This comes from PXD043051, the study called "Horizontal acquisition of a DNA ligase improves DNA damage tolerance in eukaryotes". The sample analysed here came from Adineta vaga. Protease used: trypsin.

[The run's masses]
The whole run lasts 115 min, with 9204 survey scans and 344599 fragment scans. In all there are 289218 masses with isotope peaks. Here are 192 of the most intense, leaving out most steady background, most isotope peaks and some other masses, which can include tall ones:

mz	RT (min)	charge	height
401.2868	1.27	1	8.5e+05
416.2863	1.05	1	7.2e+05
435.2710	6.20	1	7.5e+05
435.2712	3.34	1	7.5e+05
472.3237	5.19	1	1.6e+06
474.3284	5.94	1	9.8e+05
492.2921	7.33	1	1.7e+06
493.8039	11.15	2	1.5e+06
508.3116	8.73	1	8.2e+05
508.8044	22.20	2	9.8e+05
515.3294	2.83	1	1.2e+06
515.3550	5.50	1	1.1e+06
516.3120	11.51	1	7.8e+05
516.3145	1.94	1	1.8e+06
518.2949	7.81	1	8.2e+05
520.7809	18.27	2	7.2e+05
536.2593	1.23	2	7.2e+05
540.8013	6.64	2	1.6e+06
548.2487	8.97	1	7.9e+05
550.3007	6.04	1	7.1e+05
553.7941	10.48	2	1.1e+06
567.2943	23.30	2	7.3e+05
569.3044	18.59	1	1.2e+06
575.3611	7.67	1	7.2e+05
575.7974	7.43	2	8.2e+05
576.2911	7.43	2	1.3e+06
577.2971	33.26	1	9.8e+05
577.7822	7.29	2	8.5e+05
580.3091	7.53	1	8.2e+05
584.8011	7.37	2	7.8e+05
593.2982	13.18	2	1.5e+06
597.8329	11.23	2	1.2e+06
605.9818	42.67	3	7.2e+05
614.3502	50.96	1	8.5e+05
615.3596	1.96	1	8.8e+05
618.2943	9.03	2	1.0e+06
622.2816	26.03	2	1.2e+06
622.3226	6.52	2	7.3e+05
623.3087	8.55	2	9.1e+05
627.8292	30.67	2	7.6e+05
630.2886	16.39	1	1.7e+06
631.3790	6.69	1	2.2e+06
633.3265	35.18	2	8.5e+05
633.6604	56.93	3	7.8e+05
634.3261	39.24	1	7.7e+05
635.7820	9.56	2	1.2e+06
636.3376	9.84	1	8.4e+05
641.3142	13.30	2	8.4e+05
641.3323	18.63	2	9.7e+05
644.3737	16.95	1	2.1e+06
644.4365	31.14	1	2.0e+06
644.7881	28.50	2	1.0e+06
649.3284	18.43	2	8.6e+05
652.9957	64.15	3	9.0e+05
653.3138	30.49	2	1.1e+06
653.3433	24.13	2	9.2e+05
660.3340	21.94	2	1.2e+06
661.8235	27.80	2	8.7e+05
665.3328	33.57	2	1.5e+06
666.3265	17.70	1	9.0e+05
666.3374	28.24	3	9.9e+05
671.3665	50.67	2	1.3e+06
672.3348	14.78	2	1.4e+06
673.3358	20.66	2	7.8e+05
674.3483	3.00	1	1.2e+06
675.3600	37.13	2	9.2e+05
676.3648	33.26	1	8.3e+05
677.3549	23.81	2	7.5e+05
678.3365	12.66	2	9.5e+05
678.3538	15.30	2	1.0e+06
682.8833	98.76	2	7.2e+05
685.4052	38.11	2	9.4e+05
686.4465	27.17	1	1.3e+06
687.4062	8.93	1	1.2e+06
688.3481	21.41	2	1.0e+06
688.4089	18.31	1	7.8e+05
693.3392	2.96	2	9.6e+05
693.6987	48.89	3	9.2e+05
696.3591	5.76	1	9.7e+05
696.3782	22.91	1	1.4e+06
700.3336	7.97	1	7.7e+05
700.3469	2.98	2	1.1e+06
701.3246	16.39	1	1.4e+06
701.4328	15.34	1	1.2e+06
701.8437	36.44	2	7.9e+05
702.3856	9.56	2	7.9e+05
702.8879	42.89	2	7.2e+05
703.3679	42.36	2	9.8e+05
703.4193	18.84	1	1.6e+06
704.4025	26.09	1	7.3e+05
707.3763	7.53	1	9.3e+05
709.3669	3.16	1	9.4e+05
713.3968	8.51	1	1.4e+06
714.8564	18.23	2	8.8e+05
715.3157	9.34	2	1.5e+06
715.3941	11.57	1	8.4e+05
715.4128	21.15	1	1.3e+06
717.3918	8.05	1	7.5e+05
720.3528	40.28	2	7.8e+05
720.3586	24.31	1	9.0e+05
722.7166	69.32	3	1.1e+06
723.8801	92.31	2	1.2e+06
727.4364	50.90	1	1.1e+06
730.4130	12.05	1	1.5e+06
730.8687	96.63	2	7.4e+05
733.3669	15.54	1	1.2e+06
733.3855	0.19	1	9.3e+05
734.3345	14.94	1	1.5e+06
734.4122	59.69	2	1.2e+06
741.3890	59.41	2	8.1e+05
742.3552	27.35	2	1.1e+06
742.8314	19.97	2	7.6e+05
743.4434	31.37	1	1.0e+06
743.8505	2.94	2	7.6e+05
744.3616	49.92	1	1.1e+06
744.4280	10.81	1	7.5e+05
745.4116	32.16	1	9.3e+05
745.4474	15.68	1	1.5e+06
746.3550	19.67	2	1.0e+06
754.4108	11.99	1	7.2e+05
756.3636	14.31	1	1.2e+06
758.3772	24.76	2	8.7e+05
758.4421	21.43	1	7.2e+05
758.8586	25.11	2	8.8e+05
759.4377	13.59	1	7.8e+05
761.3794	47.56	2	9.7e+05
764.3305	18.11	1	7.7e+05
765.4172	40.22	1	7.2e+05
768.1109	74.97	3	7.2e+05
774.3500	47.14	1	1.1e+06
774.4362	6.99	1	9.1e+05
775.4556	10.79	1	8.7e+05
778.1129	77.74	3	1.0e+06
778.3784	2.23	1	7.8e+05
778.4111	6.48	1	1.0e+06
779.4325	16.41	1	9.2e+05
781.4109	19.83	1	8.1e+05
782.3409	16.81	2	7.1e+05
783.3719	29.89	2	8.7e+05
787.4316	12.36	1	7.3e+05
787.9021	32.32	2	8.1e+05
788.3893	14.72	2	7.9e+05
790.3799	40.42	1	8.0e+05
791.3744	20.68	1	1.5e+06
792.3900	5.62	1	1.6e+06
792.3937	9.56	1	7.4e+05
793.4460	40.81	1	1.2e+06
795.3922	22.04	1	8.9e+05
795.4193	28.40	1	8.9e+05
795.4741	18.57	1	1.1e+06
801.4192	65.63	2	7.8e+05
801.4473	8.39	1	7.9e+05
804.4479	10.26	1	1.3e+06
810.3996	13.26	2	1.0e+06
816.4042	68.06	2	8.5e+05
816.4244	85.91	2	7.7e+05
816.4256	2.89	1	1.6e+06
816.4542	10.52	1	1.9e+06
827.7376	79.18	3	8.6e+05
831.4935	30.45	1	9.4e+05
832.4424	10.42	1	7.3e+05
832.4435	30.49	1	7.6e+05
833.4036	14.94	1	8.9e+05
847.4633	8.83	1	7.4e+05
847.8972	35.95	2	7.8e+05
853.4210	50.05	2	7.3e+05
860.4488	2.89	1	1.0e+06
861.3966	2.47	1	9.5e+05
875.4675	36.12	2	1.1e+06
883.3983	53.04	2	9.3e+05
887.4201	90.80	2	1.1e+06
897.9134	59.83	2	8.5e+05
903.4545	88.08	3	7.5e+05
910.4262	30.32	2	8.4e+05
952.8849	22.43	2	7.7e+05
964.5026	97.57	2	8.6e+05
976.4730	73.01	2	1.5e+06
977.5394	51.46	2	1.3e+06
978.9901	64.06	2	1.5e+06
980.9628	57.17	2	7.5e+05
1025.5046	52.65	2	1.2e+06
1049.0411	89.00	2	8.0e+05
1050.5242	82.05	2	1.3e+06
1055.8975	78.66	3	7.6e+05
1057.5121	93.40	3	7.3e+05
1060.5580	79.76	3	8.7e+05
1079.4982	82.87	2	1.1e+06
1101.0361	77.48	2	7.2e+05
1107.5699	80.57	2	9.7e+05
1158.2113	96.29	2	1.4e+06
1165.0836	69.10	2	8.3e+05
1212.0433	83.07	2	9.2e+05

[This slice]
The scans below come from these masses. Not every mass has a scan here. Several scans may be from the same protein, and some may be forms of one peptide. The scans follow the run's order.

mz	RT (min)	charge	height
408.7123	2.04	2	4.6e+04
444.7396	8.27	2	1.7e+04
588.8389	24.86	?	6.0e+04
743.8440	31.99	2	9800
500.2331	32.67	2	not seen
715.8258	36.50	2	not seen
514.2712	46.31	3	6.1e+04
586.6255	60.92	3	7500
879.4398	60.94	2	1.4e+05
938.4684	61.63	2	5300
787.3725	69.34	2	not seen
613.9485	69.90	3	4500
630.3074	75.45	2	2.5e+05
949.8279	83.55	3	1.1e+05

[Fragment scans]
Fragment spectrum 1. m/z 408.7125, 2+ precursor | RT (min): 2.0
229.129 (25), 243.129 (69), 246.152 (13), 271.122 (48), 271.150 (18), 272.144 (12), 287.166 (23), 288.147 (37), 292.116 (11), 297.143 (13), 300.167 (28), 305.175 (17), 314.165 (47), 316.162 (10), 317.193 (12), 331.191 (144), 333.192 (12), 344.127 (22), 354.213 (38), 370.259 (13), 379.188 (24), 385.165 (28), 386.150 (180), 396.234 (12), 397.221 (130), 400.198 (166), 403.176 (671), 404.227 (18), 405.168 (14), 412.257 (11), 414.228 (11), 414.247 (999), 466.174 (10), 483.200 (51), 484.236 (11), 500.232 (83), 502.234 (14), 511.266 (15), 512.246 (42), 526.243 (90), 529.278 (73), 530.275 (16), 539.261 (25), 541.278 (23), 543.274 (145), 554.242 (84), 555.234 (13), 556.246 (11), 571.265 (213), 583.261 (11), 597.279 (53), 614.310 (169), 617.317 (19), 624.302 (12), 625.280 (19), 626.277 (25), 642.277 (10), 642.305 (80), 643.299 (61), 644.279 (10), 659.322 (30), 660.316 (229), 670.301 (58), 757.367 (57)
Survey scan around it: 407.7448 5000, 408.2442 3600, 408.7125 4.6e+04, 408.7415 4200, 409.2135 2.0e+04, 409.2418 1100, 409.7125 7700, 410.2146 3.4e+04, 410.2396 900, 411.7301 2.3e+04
What each peak is: y2-NH3 at 229.129; y2 at 246.152; b2-NH3 at 271.122; b2 at 288.147; y3-NH3 at 300.167; y3 at 317.193; internal-MDP at 344.127; b3-H2O at 385.165; b3-NH3 at 386.150; y4-H2O at 396.234; y4-NH3 at 397.221; p-NH3^2+ at 400.198; b3 at 403.176; y4 at 414.247; b4-NH3 at 483.200; b4 at 500.232; y5-H2O at 511.266; y5-NH3 at 512.246; y5 at 529.278; a5 at 543.274; b5-NH3 at 554.242; b5 at 571.265; a6 at 614.310; b6-H2O at 624.302; b6-NH3 at 625.280; b6 at 642.305; y6-NH3 at 643.299; y6 at 660.316
Sequence: RMDPAAR - 0.99

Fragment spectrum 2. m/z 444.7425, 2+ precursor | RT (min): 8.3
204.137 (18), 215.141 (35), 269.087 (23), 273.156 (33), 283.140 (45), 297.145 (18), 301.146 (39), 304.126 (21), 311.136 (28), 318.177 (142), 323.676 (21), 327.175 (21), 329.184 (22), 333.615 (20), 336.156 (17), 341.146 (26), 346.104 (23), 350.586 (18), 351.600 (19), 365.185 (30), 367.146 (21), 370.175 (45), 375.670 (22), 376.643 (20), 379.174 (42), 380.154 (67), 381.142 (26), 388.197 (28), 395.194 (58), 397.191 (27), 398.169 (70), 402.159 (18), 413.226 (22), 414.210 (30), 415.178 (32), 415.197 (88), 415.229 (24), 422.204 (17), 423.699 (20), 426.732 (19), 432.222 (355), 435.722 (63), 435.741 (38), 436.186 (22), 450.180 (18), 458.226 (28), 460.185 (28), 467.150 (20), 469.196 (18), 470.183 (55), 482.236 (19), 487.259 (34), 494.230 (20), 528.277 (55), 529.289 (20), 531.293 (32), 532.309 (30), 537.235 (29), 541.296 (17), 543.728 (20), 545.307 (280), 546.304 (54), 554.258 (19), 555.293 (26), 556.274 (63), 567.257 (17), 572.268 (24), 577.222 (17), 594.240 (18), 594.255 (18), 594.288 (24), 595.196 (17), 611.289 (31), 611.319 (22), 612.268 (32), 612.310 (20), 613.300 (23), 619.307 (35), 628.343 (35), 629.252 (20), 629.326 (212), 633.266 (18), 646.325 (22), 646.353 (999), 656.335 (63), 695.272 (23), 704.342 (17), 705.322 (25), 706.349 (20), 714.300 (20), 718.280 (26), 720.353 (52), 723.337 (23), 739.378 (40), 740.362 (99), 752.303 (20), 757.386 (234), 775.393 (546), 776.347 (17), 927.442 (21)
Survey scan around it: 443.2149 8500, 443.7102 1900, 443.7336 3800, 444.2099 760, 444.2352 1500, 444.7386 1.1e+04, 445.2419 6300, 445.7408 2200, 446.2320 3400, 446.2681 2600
What each peak is: y2 at 204.137; a2 at 215.141; y5^2+ at 273.156; y3-NH3 at 301.146; y3 at 318.177; y6^2+ at 323.676; internal-TLN at 329.184; y7^2+ at 388.197; y4-H2O at 414.210; y4-NH3 at 415.197; y4 at 432.222; p-H2O^2+ at 435.741; internal-ETLN at 458.226; y5-NH3 at 528.277; y5 at 545.307; y6-H2O at 628.343; y6-NH3 at 629.326; y6 at 646.353; y7-H2O at 757.386; y7 at 775.393
Sequence: LETLNNGK - 0.95

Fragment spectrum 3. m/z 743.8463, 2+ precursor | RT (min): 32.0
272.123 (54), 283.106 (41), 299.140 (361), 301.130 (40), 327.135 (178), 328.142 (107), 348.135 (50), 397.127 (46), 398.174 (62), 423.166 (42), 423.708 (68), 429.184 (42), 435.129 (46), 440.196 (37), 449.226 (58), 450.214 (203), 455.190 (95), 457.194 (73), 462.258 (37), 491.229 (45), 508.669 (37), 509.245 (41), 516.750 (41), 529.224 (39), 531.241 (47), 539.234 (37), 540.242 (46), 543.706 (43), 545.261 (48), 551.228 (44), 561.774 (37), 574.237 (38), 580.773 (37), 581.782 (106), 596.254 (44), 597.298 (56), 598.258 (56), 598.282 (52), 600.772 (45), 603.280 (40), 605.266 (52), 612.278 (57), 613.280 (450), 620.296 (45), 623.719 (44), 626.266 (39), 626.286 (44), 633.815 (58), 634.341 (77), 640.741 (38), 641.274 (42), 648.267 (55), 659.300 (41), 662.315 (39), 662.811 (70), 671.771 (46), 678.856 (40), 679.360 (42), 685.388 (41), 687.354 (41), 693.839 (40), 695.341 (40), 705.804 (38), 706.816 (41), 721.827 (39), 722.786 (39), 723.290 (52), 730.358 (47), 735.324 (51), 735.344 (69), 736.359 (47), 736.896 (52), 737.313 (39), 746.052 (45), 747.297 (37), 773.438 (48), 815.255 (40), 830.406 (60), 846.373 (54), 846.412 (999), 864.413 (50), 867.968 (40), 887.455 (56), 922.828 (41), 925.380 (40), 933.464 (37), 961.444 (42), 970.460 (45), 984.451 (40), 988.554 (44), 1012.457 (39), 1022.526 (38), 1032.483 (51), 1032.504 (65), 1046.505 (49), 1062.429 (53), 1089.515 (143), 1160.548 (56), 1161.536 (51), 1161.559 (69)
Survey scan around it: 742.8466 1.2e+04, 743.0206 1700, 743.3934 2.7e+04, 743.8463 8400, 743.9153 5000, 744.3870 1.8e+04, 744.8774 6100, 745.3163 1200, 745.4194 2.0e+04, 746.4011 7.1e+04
What each peak is: a2 at 299.140; b2 at 327.135; b3 at 398.174; y7^2+ at 423.708; y4 at 449.226; b4 at 455.190; y8^2+ at 516.750; y9^2+ at 545.261; y10^2+ at 580.773; a5 at 613.280; y5 at 634.341; b5 at 641.274; y11^2+ at 662.315; p-NH3^2+ at 735.324; y7 at 846.412; y8 at 1032.483; y9 at 1089.515; y10 at 1160.548; y10 iso1 at 1161.559
Sequence: YYAGWPDK[Carbamidomethyl]MNGK - 0.70 / something unlisted - 0.30

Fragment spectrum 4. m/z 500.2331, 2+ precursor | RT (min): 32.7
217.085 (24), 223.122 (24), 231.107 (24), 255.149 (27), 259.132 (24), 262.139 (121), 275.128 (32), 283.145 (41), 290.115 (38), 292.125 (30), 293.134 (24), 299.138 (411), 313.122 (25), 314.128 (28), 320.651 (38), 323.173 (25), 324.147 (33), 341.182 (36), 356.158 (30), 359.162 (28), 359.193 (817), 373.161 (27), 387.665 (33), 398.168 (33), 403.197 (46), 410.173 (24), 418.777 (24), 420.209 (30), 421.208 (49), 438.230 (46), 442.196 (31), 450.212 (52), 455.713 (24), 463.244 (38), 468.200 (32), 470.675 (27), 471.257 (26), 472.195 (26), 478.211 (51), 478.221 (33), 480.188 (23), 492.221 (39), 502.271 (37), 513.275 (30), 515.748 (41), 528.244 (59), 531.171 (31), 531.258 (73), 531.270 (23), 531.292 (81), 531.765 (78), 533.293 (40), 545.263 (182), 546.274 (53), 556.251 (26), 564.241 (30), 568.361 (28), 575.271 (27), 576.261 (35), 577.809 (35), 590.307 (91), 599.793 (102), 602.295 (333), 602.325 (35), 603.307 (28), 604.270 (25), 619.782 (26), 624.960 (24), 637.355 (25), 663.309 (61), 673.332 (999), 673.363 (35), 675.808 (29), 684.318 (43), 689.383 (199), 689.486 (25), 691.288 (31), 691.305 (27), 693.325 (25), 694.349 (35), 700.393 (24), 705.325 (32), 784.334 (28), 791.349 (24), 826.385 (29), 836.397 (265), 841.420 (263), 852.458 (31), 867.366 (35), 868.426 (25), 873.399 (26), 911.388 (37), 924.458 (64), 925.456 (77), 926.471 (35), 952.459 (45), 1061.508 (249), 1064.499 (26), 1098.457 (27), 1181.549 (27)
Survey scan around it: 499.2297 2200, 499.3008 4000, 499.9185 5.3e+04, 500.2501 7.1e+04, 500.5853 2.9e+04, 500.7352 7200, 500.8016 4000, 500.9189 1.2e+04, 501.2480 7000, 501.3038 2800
What each peak is: y2 at 262.139; y5-NH3^2+ at 293.134; a2 at 299.138; y3-H2O at 341.182; y3 at 359.193; b3 at 398.168; internal-YAGW at 478.211; y4-NH3 at 528.244; y5 at 602.295; y6 at 673.332; y7 at 836.397
Sequence: YYAGWPDK - 0.99

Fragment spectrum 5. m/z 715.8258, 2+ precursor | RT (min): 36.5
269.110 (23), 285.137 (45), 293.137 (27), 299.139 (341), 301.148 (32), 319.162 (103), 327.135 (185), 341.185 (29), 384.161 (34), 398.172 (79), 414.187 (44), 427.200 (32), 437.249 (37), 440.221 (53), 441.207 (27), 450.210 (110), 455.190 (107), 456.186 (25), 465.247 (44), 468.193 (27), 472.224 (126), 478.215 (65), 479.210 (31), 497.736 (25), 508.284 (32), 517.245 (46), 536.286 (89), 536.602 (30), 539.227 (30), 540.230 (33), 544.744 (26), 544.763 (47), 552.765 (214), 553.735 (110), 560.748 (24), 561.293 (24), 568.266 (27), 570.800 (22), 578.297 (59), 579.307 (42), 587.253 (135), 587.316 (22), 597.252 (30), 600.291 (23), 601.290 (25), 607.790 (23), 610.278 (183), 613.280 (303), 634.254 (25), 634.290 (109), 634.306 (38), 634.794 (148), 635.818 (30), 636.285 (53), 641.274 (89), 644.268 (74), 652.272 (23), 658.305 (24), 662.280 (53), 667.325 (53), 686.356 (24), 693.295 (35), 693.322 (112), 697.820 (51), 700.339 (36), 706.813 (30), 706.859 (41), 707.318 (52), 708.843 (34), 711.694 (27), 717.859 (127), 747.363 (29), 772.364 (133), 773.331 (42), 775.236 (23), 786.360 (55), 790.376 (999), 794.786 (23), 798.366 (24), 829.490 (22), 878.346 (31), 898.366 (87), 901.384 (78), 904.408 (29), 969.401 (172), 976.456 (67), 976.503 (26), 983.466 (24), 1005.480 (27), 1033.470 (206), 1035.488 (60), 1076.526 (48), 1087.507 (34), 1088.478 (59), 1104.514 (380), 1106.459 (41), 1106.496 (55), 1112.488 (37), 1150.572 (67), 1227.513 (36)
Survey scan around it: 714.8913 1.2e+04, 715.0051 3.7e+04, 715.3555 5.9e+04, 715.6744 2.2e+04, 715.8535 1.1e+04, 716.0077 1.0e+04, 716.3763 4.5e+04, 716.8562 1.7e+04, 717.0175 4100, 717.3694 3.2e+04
Relative to scan 4, the neutral mass is about 431.19 Da heavier. Recurring here: scan 4's b3. Shifted by that mass: scan 4's y2 to 693.322 (y6 here), y3 to 790.376 (y7 here), y5 to 1033.470 (y9 here), y6 to 1104.514 (y10 here).
What each peak is: a2 at 299.139; y3-H2O at 301.148; y3 at 319.162; b2 at 327.135; internal-PDK at 341.185; b3 at 398.172; a4 at 427.200; y4 at 450.210; b4 at 455.190; internal-GWPD at 456.186; internal-PDKM at 472.224; y9^2+ at 517.245; y10^2+ at 552.765; y5 at 578.297; internal-PDKMN[Deamidated] at 587.253; a5 at 613.280; b11-NH3^2+ at 634.254; y11^2+ at 634.290; y11^2+ iso1 at 634.794; b5 at 641.274; internal-PDKMN[Deamidated]G at 644.268; y6 at 693.322; p-H2O^2+ at 706.813; p-NH3^2+ at 707.318; y7-H2O at 772.364; y7 at 790.376; y8 at 976.456; y9 at 1033.470; y10-NH3 at 1087.507; y10 at 1104.514; b9 at 1112.488; b10 at 1227.513
Sequence: YYAGWPDKMN[Deamidated]GK - 0.98

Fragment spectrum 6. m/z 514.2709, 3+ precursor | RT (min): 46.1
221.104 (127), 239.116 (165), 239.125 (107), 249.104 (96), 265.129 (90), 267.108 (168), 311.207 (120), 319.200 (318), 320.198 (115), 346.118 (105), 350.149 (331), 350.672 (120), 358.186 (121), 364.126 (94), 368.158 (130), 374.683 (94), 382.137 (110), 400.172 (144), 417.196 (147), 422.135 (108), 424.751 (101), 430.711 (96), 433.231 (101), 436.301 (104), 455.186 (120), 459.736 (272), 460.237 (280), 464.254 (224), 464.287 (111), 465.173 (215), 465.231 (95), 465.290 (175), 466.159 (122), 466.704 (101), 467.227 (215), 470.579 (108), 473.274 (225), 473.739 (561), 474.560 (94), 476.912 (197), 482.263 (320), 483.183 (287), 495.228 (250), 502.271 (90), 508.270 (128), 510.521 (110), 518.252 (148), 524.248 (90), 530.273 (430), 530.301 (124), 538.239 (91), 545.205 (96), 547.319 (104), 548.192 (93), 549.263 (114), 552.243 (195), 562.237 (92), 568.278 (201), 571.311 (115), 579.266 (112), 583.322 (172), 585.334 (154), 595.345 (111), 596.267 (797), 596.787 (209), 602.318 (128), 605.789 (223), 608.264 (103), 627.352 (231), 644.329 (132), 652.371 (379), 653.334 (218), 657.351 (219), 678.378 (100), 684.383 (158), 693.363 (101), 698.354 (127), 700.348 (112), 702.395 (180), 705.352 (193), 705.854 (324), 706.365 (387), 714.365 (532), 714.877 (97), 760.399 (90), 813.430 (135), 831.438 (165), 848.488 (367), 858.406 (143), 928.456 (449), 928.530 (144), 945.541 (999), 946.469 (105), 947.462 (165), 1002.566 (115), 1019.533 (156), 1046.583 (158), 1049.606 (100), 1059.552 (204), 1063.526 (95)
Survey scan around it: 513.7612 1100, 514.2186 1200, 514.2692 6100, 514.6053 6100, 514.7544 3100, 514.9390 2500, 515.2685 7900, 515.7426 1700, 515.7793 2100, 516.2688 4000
What each peak is: internal-HT-H2O at 221.104; internal-HT at 239.116; internal-EH at 267.108; y3 at 319.200; internal-EHT-H2O at 350.149; internal-DEH-H2O at 364.126; internal-EHT at 368.158; internal-DEH at 382.137; y8^2+ at 424.751; y4-H2O at 464.254; internal-PLT[Dehydrated]GL at 464.287; y4-NH3 at 465.231; a4 at 467.227; y9^2+ at 473.274; b9^2+ at 473.739; y4 at 482.263; internal-DEHT at 483.183; b4 at 495.228; p-H2O^3+ at 508.270; b10^2+ at 530.273; a5 at 568.278; y11-H2O^2+ at 583.322; y5 at 595.345; b5 at 596.267; internal-PLT[Dehydrated]GLY at 627.352; y6 at 652.371; b12-H2O^2+ at 653.334; y13-H2O^2+ at 705.352; y13-NH3^2+ at 705.854; y13^2+ at 714.365; y8 at 848.488; b9-H2O at 928.456; y9-NH3 at 928.530; y9 at 945.541; b9 at 946.469; y10 at 1046.583; b10 at 1059.552
Sequence: LDEHTPLT[Dehydrated]GLYTAK - 0.90

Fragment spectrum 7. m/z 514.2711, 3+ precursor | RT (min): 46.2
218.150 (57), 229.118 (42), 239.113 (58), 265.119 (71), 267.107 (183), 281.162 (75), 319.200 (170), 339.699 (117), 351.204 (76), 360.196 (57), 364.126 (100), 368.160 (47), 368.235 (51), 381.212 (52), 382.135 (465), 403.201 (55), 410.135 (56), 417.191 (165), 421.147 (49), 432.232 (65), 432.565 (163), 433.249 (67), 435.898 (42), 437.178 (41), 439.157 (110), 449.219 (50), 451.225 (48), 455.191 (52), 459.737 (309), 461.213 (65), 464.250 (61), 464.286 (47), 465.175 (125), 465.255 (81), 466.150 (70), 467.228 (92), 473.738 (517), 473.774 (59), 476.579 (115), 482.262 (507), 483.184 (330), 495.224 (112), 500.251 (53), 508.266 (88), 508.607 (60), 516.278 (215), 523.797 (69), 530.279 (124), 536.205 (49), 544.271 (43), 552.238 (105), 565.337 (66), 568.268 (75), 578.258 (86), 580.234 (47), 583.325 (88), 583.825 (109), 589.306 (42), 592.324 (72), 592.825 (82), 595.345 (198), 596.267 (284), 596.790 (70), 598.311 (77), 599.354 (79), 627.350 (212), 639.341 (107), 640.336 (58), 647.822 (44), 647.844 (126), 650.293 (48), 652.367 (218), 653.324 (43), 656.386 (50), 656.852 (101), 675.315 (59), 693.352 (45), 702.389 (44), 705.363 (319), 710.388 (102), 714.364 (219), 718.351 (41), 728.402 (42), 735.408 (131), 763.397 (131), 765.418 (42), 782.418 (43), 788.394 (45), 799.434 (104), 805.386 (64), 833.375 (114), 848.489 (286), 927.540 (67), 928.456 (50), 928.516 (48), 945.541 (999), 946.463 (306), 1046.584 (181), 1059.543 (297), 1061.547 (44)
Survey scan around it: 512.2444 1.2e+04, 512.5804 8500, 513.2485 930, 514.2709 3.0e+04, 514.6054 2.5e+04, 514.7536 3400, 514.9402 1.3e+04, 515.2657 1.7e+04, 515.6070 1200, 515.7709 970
Same precursor as scan 6 and at about the same time. Shared peaks include that scan's y3, y4, y5, y6, y8, y9, y10 and y13^2+.
What each peak is: y2 at 218.150; b2 at 229.118; b4-H2O^2+ at 239.113; internal-YT at 265.119; internal-EH at 267.107; y3 at 319.200; internal-PLT[Dehydrated]G at 351.204; internal-DEH-H2O at 364.126; internal-EHT at 368.160; internal-DEH at 382.135; y4-H2O at 464.250; internal-PLT[Dehydrated]GL at 464.286; a4 at 467.228; b9^2+ at 473.738; y13^3+ at 476.579; y4 at 482.262; internal-DEHT at 483.184; b4 at 495.224; p-H2O^3+ at 508.266; y10^2+ at 523.797; b10^2+ at 530.279; b5-H2O at 578.258; y11-H2O^2+ at 583.325; y11-H2O^2+ iso1 at 583.825; y11^2+ at 592.324; y11^2+ iso1 at 592.825; y5 at 595.345; b5 at 596.267; internal-PLT[Dehydrated]GLY at 627.350; y12-H2O^2+ at 647.844; y6 at 652.367; b12-H2O^2+ at 653.324; y12^2+ at 656.852; b6-H2O at 675.315; y13-H2O^2+ at 705.363; y13^2+ at 714.364; y7 at 735.408; b7-H2O at 788.394; y8 at 848.489; y9-H2O at 927.540; b9-H2O at 928.456; y9-NH3 at 928.516; y9 at 945.541; b9 at 946.463; y10 at 1046.584; b10 at 1059.543
Sequence: LDEHTPLT[Dehydrated]GLYTAK - 0.90

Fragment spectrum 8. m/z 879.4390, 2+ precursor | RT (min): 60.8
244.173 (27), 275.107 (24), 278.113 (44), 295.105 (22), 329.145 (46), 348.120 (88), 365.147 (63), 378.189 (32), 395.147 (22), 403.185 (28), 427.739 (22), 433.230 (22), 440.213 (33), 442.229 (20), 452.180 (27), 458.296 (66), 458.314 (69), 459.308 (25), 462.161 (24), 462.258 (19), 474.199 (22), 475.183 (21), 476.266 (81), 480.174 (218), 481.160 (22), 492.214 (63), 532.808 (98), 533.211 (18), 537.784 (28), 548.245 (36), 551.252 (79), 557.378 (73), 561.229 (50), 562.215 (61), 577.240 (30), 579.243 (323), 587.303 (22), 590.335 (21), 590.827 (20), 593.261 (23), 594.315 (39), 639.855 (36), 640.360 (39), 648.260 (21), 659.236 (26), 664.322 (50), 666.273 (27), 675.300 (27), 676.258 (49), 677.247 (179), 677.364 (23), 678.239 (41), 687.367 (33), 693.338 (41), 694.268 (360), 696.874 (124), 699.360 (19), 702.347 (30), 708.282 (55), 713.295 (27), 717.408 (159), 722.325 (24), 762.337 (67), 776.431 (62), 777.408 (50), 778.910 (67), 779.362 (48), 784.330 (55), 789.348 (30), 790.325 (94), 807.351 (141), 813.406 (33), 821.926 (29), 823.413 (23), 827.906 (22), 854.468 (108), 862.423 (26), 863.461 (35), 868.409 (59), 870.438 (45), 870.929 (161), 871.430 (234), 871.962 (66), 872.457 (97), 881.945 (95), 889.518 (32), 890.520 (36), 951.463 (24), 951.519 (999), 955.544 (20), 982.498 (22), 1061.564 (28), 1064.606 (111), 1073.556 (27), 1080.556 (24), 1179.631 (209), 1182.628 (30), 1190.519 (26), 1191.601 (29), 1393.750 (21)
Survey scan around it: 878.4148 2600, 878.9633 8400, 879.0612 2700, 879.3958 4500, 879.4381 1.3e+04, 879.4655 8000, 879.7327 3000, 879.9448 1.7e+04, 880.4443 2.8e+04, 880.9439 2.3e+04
What each peak is: internal-YN at 278.113; internal-NVD at 329.145; b3-H2O at 348.120; internal-SYN at 365.147; internal-PHC[Carbamidomethyl] at 395.147; y7^2+ at 427.739; internal-NVDI at 442.229; a4 at 452.180; y4 at 458.314; b4-H2O at 462.161; y8^2+ at 476.266; b4 at 480.174; internal-YNVD at 492.214; y9^2+ at 532.808; y5 at 557.378; b5-H2O at 561.229; b5-NH3 at 562.215; b5 at 579.243; y11^2+ at 639.855; y11^2+ iso1 at 640.360; internal-PHC[Carbamidomethyl]VAV at 664.322; a6 at 666.273; b6-H2O at 676.258; b6-NH3 at 677.247; b6 at 694.268; y12^2+ at 696.874; y6 at 717.408; a7 at 779.362; b7-H2O at 789.348; b7-NH3 at 790.325; b7 at 807.351; y14-NH3^2+ at 813.406; y14^2+ at 821.926; y7 at 854.468; p-H2O^2+ at 870.438; p-NH3^2+ at 870.929; p-NH3^2+ iso1 at 871.430; y8 at 951.519; y9 at 1064.606; y10 at 1179.631
Sequence: DSYNVDIPHC[Carbamidomethyl]VAVLR - 0.99

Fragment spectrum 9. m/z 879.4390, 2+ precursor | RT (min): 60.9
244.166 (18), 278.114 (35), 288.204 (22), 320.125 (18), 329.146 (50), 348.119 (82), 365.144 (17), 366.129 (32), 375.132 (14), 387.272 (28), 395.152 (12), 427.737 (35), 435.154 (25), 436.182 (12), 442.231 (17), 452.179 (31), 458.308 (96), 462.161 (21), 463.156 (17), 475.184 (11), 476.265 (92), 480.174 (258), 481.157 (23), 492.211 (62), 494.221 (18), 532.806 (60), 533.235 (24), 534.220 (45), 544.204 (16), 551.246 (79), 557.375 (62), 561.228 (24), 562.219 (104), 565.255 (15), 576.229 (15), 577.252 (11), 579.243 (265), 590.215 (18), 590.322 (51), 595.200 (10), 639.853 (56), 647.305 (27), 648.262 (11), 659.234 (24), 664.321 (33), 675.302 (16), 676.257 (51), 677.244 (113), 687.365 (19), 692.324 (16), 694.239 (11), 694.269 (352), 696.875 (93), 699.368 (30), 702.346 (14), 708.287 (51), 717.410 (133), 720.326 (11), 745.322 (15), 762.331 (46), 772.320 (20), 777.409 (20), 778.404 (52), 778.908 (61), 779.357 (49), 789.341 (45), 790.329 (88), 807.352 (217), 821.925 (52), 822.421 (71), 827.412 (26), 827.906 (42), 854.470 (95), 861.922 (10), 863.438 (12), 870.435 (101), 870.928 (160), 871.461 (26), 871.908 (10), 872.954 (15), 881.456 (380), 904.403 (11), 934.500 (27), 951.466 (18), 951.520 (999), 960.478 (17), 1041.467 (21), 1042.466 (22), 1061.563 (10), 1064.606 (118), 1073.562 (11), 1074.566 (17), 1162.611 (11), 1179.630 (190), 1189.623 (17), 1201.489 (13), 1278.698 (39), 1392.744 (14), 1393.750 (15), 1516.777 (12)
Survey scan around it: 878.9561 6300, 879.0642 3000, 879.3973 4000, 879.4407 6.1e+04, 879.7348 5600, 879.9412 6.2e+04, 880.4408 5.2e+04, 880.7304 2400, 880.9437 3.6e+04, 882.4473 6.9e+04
Same precursor as scan 8 and at about the same time. The peaks in common include scan 8's y8, y8^2+, y9, y9^2+, y10, y11^2+, y12^2+ and y14^2+.
What each peak is: internal-YN at 278.114; y2 at 288.204; internal-NVD at 329.146; b3-H2O at 348.119; internal-SYN at 365.144; b3 at 366.129; y3 at 387.272; internal-PHC[Carbamidomethyl] at 395.152; y7^2+ at 427.737; internal-NVDI at 442.231; a4 at 452.179; y4 at 458.308; b4-H2O at 462.161; y8^2+ at 476.265; b4 at 480.174; internal-YNVD at 492.211; internal-PHC[Carbamidomethyl]V at 494.221; y9^2+ at 532.806; a5 at 551.246; y5 at 557.375; b5-H2O at 561.228; b5-NH3 at 562.219; internal-PHC[Carbamidomethyl]VA at 565.255; b5 at 579.243; y10^2+ at 590.322; y11^2+ at 639.853; internal-PHC[Carbamidomethyl]VAV at 664.321; b6-H2O at 676.257; b6-NH3 at 677.244; b6 at 694.269; y12^2+ at 696.875; y6 at 717.410; y13^2+ at 778.404; y13^2+ iso1 at 778.908; a7 at 779.357; b7-H2O at 789.341; b7-NH3 at 790.329; b7 at 807.352; y14^2+ at 821.925; y14^2+ iso1 at 822.421; y7 at 854.470; p-H2O^2+ at 870.435; p-NH3^2+ at 870.928; b8 at 904.403; y8-NH3 at 934.500; y8 at 951.520; b9 at 1041.467; b9 iso1 at 1042.466; y9 at 1064.606; y10-NH3 at 1162.611; y10 at 1179.630; b10 at 1201.489; y11 at 1278.698; y12 at 1392.744; y12 iso1 at 1393.750
Sequence: DSYNVDIPHC[Carbamidomethyl]VAVLR - 0.99

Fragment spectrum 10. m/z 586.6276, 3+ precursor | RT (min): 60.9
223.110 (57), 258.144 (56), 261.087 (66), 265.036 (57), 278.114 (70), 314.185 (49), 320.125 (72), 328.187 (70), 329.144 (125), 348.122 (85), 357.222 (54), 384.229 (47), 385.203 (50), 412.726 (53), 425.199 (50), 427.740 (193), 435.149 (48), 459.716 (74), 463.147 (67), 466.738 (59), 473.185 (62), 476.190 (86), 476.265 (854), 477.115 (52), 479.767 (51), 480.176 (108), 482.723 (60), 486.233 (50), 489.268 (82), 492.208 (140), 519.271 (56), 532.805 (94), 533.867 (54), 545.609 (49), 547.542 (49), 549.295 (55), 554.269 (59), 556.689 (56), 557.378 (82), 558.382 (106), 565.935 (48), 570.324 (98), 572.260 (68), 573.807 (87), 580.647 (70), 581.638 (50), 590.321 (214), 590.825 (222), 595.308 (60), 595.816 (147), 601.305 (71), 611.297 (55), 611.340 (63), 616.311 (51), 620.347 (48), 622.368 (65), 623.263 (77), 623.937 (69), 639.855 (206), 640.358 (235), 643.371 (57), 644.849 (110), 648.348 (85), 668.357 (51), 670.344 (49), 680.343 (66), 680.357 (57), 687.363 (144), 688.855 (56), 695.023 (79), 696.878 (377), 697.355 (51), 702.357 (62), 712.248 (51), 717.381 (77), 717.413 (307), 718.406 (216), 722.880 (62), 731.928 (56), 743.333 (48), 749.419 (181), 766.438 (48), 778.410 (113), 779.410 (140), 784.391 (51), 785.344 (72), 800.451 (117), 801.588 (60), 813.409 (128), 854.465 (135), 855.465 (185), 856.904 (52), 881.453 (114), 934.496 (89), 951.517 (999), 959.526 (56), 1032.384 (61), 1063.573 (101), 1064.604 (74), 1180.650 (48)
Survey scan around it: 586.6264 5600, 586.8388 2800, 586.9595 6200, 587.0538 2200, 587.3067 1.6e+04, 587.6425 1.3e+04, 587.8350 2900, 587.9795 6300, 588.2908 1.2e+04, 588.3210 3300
The same neutral mass as scan 8, in a different charge state and at about the same time. Recurring here: that scan's y7, y7^2+, y8, y8^2+, y9, y9^2+, y11^2+ and y12^2+.
What each peak is: internal-VDI at 328.187; internal-NVD at 329.144; b3-H2O at 348.122; y7^2+ at 427.740; b4-NH3 at 463.147; y8^2+ at 476.265; b4 at 480.176; internal-YNVD at 492.208; y9^2+ at 532.805; y5 at 557.378; y10^2+ at 590.321; y10^2+ iso1 at 590.825; y11^2+ at 639.855; y11^2+ iso1 at 640.358; y12^2+ at 696.878; y6 at 717.413; y13^2+ at 778.410; y14-NH3^2+ at 813.409; y7 at 854.465; y8-NH3 at 934.496; y8 at 951.517; y9 at 1064.604
Sequence: DSYNVDIPHC[Carbamidomethyl]VAVLR - 0.99

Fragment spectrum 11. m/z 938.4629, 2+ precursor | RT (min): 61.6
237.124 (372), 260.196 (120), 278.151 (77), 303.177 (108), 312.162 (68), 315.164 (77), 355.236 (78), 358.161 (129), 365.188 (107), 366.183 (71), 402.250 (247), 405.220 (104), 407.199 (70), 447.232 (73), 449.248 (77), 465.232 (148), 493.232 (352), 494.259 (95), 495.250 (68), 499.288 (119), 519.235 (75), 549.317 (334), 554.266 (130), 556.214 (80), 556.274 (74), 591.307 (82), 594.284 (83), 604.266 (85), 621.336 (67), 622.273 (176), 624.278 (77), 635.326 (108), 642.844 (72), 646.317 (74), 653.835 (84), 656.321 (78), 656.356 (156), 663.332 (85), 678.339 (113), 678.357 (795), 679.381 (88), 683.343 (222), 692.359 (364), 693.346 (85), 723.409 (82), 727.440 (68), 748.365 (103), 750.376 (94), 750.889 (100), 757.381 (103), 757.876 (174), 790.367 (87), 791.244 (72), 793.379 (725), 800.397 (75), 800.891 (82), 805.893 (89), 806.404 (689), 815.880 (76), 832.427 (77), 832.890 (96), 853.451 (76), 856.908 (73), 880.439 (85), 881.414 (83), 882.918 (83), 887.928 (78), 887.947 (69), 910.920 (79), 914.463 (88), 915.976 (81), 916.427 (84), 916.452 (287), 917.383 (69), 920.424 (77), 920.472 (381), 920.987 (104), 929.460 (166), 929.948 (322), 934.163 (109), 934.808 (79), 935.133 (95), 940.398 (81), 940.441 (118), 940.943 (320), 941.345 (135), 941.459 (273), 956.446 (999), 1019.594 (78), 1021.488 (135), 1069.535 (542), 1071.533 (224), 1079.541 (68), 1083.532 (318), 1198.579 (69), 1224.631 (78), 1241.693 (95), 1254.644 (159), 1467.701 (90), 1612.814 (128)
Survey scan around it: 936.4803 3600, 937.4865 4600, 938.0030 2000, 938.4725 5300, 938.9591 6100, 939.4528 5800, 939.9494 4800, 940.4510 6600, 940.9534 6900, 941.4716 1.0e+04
What each peak is: a2 at 237.124; y2 at 303.177; internal-EK[Carbamidomethyl] at 315.164; internal-VEE at 358.161; y3 at 402.250; a4 at 465.232; b4 at 493.232; y4 at 549.317; b5-H2O at 604.266; b5 at 622.273; y5 at 678.357; y10-H2O^2+ at 683.343; y10^2+ at 692.359; y11-NH3^2+ at 748.365; b6-NH3 at 790.367; y6 at 793.379; y12^2+ at 806.404; y13^2+ at 887.928; b7 at 920.472; p-H2O^2+ at 929.460; p-NH3^2+ at 929.948; y7 at 956.446; y8 at 1069.535; b8 at 1083.532; b9 at 1198.579; y9 at 1254.644
Sequence: TYVEEK[Carbamidomethyl]IYDEFVQR - 0.75 / something unlisted - 0.25

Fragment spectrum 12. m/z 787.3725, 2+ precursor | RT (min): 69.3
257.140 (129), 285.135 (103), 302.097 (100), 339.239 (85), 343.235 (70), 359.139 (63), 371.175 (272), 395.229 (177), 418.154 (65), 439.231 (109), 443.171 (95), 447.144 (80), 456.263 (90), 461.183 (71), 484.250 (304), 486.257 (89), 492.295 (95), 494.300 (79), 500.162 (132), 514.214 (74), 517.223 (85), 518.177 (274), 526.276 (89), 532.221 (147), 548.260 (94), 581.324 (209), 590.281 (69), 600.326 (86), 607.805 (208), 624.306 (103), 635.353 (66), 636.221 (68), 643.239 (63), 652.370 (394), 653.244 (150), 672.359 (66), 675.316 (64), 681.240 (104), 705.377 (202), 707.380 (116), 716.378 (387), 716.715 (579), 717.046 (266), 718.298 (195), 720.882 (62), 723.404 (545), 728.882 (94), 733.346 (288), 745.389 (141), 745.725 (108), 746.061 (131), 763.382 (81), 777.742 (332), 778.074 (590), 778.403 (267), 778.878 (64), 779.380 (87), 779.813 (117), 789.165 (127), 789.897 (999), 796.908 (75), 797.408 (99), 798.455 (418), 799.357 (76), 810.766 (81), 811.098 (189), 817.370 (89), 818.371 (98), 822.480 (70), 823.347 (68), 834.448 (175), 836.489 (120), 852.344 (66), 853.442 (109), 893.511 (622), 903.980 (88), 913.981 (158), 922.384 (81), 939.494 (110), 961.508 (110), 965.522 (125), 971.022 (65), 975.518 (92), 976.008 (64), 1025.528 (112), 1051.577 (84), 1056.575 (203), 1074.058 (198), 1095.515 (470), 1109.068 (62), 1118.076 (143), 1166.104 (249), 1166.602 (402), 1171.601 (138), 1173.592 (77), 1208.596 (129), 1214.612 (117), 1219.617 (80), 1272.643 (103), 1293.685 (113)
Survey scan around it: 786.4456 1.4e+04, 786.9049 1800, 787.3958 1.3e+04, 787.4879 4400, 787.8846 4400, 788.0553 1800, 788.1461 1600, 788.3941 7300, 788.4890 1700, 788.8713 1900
What each peak is: b3 at 302.097; y3 at 395.229; y4 at 494.300; b5-H2O at 500.162; b5 at 518.177; y5 at 581.324; y6 at 652.370; a6 at 653.244; b6 at 681.240; y7 at 723.404; y8 at 836.489; y9 at 893.511; b9 at 922.384; y10 at 1056.575; y12 at 1272.643
Sequence: AN[Deamidated]DSEYGLAASVFTK - 0.95

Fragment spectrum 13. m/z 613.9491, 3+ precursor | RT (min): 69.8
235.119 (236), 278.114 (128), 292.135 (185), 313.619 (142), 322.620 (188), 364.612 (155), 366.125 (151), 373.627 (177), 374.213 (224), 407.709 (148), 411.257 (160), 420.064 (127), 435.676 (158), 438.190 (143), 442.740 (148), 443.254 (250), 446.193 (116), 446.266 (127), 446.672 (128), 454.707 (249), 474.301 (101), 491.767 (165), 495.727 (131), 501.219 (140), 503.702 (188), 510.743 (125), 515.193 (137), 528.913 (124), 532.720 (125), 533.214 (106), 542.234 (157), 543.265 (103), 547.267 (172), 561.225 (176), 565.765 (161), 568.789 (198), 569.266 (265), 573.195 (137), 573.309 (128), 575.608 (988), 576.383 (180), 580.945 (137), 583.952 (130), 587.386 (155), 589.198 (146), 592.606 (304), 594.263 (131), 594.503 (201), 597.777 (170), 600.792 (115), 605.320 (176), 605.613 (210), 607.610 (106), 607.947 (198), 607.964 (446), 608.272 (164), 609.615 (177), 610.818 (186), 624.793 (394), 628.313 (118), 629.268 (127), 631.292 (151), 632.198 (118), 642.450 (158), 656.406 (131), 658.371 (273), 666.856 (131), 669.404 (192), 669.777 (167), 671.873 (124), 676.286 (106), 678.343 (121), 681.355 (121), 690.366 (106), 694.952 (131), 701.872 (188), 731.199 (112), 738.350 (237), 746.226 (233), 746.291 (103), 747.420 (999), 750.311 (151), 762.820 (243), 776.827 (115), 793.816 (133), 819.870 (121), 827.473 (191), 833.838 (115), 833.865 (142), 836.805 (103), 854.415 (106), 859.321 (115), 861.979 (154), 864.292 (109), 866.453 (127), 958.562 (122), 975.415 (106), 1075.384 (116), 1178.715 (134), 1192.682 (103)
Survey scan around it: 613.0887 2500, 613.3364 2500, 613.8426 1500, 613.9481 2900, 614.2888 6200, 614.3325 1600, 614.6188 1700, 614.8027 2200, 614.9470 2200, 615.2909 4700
What each peak is: b3 at 366.125; y6^2+ at 374.213; y7^2+ at 442.740; y4 at 474.301; y14^3+ at 575.608; y5 at 587.386; p-H2O^3+ at 607.947; p-NH3^3+ at 608.272; b6 at 746.226; y6 at 747.420; b13^2+ at 776.827; b7 at 859.321; y7-H2O at 866.453
Sequence: DSYNIDIPHC[Carbamidomethyl]ISVLR, carrying a calcium ion in place of two protons (+37.947 Da) at an undetermined site - 0.90

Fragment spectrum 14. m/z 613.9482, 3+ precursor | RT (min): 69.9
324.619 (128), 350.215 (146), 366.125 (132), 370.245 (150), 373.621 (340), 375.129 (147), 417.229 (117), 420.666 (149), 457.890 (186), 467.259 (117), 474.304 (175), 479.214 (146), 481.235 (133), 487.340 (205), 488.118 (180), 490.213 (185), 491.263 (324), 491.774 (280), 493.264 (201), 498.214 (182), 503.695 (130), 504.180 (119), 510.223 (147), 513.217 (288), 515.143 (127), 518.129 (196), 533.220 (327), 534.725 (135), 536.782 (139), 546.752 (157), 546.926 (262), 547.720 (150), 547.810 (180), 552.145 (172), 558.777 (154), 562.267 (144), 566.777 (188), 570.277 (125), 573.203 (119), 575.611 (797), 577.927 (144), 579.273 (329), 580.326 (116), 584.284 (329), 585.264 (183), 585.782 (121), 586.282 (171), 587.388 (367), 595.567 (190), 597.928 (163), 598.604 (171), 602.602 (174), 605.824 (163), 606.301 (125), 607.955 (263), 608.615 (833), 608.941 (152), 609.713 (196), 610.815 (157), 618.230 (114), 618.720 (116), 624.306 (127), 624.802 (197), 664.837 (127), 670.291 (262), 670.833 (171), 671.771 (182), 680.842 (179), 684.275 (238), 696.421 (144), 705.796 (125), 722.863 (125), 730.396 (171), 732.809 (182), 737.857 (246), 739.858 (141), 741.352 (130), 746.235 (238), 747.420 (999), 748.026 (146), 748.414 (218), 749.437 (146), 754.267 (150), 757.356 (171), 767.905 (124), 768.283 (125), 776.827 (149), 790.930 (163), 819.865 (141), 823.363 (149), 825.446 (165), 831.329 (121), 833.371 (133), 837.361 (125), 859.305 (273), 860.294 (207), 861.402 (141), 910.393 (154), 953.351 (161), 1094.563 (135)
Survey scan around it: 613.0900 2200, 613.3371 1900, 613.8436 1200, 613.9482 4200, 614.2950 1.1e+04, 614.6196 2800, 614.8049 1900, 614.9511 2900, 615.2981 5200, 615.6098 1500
Same precursor as scan 13 and at about the same time. Recurring here: that scan's b3, b6, b7, b13^2+, y4, y5, y6 and y14^3+.
What each peak is: b3 at 366.125; y3-NH3 at 370.245; y4 at 474.304; y8^2+ at 491.263; internal-HC[Carbamidomethyl]IS at 498.214; y9^2+ at 547.810; y14^3+ at 575.611; y5 at 587.388; p-H2O^3+ at 607.955; b10-H2O^2+ at 618.230; b10-NH3^2+ at 618.720; y10^2+ at 624.306; y11^2+ at 680.842; y6-NH3 at 730.396; y12^2+ at 737.857; b6 at 746.235; y6 at 747.420; b13^2+ at 776.827; b14^2+ at 833.371; b7 at 859.305
Sequence: DSYNIDIPHC[Carbamidomethyl]ISVLR with a calcium ion in place of two protons (+37.947 Da) (unlocalised) - 0.90

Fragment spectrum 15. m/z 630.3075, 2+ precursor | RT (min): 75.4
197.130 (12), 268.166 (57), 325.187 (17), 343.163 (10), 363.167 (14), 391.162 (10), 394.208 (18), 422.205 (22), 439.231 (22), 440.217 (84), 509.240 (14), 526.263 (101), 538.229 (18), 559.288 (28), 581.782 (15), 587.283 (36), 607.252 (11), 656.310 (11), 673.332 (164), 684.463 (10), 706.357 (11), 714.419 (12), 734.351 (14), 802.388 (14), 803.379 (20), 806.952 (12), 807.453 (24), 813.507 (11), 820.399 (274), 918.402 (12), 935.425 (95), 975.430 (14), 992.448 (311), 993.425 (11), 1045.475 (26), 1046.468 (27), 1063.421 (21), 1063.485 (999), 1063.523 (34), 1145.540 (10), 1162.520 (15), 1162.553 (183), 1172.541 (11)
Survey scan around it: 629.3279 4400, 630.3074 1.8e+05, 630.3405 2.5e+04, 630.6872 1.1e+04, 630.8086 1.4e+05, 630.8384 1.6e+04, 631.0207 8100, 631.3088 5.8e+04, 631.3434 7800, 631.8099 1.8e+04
What each peak is: b2 at 197.130; b3 at 268.166; b4 at 325.187; internal-VAGD at 343.163; internal-AGDF at 391.162; b5-H2O at 422.205; y3 at 439.231; b5 at 440.217; y4-NH3 at 509.240; y4 at 526.263; a6 at 559.288; y10^2+ at 581.782; b6 at 587.283; y5-NH3 at 656.310; y5 at 673.332; a7 at 706.357; b7 at 734.351; y6-H2O at 802.388; b8-H2O at 803.379; y6 at 820.399; y7-NH3 at 918.402; y7 at 935.425; y8-NH3 at 975.430; y8 at 992.448; y9-H2O at 1045.475; y9-NH3 at 1046.468; y9 at 1063.485; y10 at 1162.553
Sequence: PVAGDFFSYTR - 0.99

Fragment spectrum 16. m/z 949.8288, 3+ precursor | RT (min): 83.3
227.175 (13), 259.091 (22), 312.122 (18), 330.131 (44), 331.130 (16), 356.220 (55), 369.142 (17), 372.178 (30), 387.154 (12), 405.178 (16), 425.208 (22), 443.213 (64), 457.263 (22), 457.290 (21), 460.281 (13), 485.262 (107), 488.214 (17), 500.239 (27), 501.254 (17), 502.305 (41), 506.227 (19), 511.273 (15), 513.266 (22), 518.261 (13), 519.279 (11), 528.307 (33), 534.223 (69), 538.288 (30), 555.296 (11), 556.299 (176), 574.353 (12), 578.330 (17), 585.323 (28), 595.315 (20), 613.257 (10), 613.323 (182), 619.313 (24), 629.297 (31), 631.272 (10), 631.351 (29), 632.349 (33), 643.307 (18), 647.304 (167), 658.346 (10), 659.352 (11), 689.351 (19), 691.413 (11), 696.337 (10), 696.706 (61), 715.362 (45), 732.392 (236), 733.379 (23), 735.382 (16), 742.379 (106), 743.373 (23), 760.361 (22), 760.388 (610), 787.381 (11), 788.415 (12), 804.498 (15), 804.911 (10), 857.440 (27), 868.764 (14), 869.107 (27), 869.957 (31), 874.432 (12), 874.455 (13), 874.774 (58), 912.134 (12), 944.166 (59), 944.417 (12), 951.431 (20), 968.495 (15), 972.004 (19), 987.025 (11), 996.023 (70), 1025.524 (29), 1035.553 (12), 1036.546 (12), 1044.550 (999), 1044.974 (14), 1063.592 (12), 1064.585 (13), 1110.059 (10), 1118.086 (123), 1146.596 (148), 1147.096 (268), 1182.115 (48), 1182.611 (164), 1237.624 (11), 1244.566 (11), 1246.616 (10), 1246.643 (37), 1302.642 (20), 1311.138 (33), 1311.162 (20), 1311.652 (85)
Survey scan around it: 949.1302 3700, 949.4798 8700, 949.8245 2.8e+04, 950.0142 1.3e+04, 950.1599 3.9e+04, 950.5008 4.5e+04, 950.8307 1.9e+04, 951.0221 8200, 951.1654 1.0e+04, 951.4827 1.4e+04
What each peak is: none made
Sequence: unknown

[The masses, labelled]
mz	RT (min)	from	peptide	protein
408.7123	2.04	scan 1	RMDPAAR	Aldehyde dehydrogenase domain-containing protein (A0A813ZLB1)
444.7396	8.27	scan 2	LETLNNGK	Aldehyde dehydrogenase domain-containing protein (A0A813ZLB1)
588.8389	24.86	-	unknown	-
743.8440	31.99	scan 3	YYAGWPDK[Carbamidomethyl]MNGK (uncertain)	Aldehyde dehydrogenase domain-containing protein (A0A813ZLB1), if the peptide is right
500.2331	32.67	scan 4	YYAGWPDK	Aldehyde dehydrogenase domain-containing protein (A0A813ZLB1)
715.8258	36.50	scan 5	YYAGWPDKMN[Deamidated]GK	Aldehyde dehydrogenase domain-containing protein (A0A813ZLB1)
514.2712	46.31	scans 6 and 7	LDEHTPLT[Dehydrated]GLYTAK	a variant or close relative of Aldehyde dehydrogenase domain-containing protein (A0A813ZLB1)
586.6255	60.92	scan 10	DSYNVDIPHC[Carbamidomethyl]VAVLR	Aldehyde dehydrogenase domain-containing protein (A0A813ZLB1)
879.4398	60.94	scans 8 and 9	DSYNVDIPHC[Carbamidomethyl]VAVLR	Aldehyde dehydrogenase domain-containing protein (A0A813ZLB1)
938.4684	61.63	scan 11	TYVEEK[Carbamidomethyl]IYDEFVQR (uncertain)	a variant or close relative of Aldehyde dehydrogenase domain-containing protein (A0A813ZLB1), if the peptide is right
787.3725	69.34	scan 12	AN[Deamidated]DSEYGLAASVFTK	a variant or close relative of Aldehyde dehydrogenase domain-containing protein (A0A813ZLB1)
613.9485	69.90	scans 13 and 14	DSYNIDIPHC[Carbamidomethyl]ISVLR with a calcium ion in place of two protons (+37.947 Da); the site is not settled	a variant or close relative of Aldehyde dehydrogenase domain-containing protein (A0A813ZLB1)
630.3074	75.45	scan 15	PVAGDFFSYTR	a variant or close relative of Aldehyde dehydrogenase domain-containing protein (A0A813ZLB1)
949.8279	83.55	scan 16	unknown	-

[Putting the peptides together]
- Scans 1, 2, 4, 5, 6, 7, 8, 9, 10, 12, 13, 14 and 15: 9 peptides of Aldehyde dehydrogenase domain-containing protein (XAT740_LOCUS7971, A0A813ZLB1, Adineta ricciae) or of its close relatives. Scans 3 and 11 may belong here too.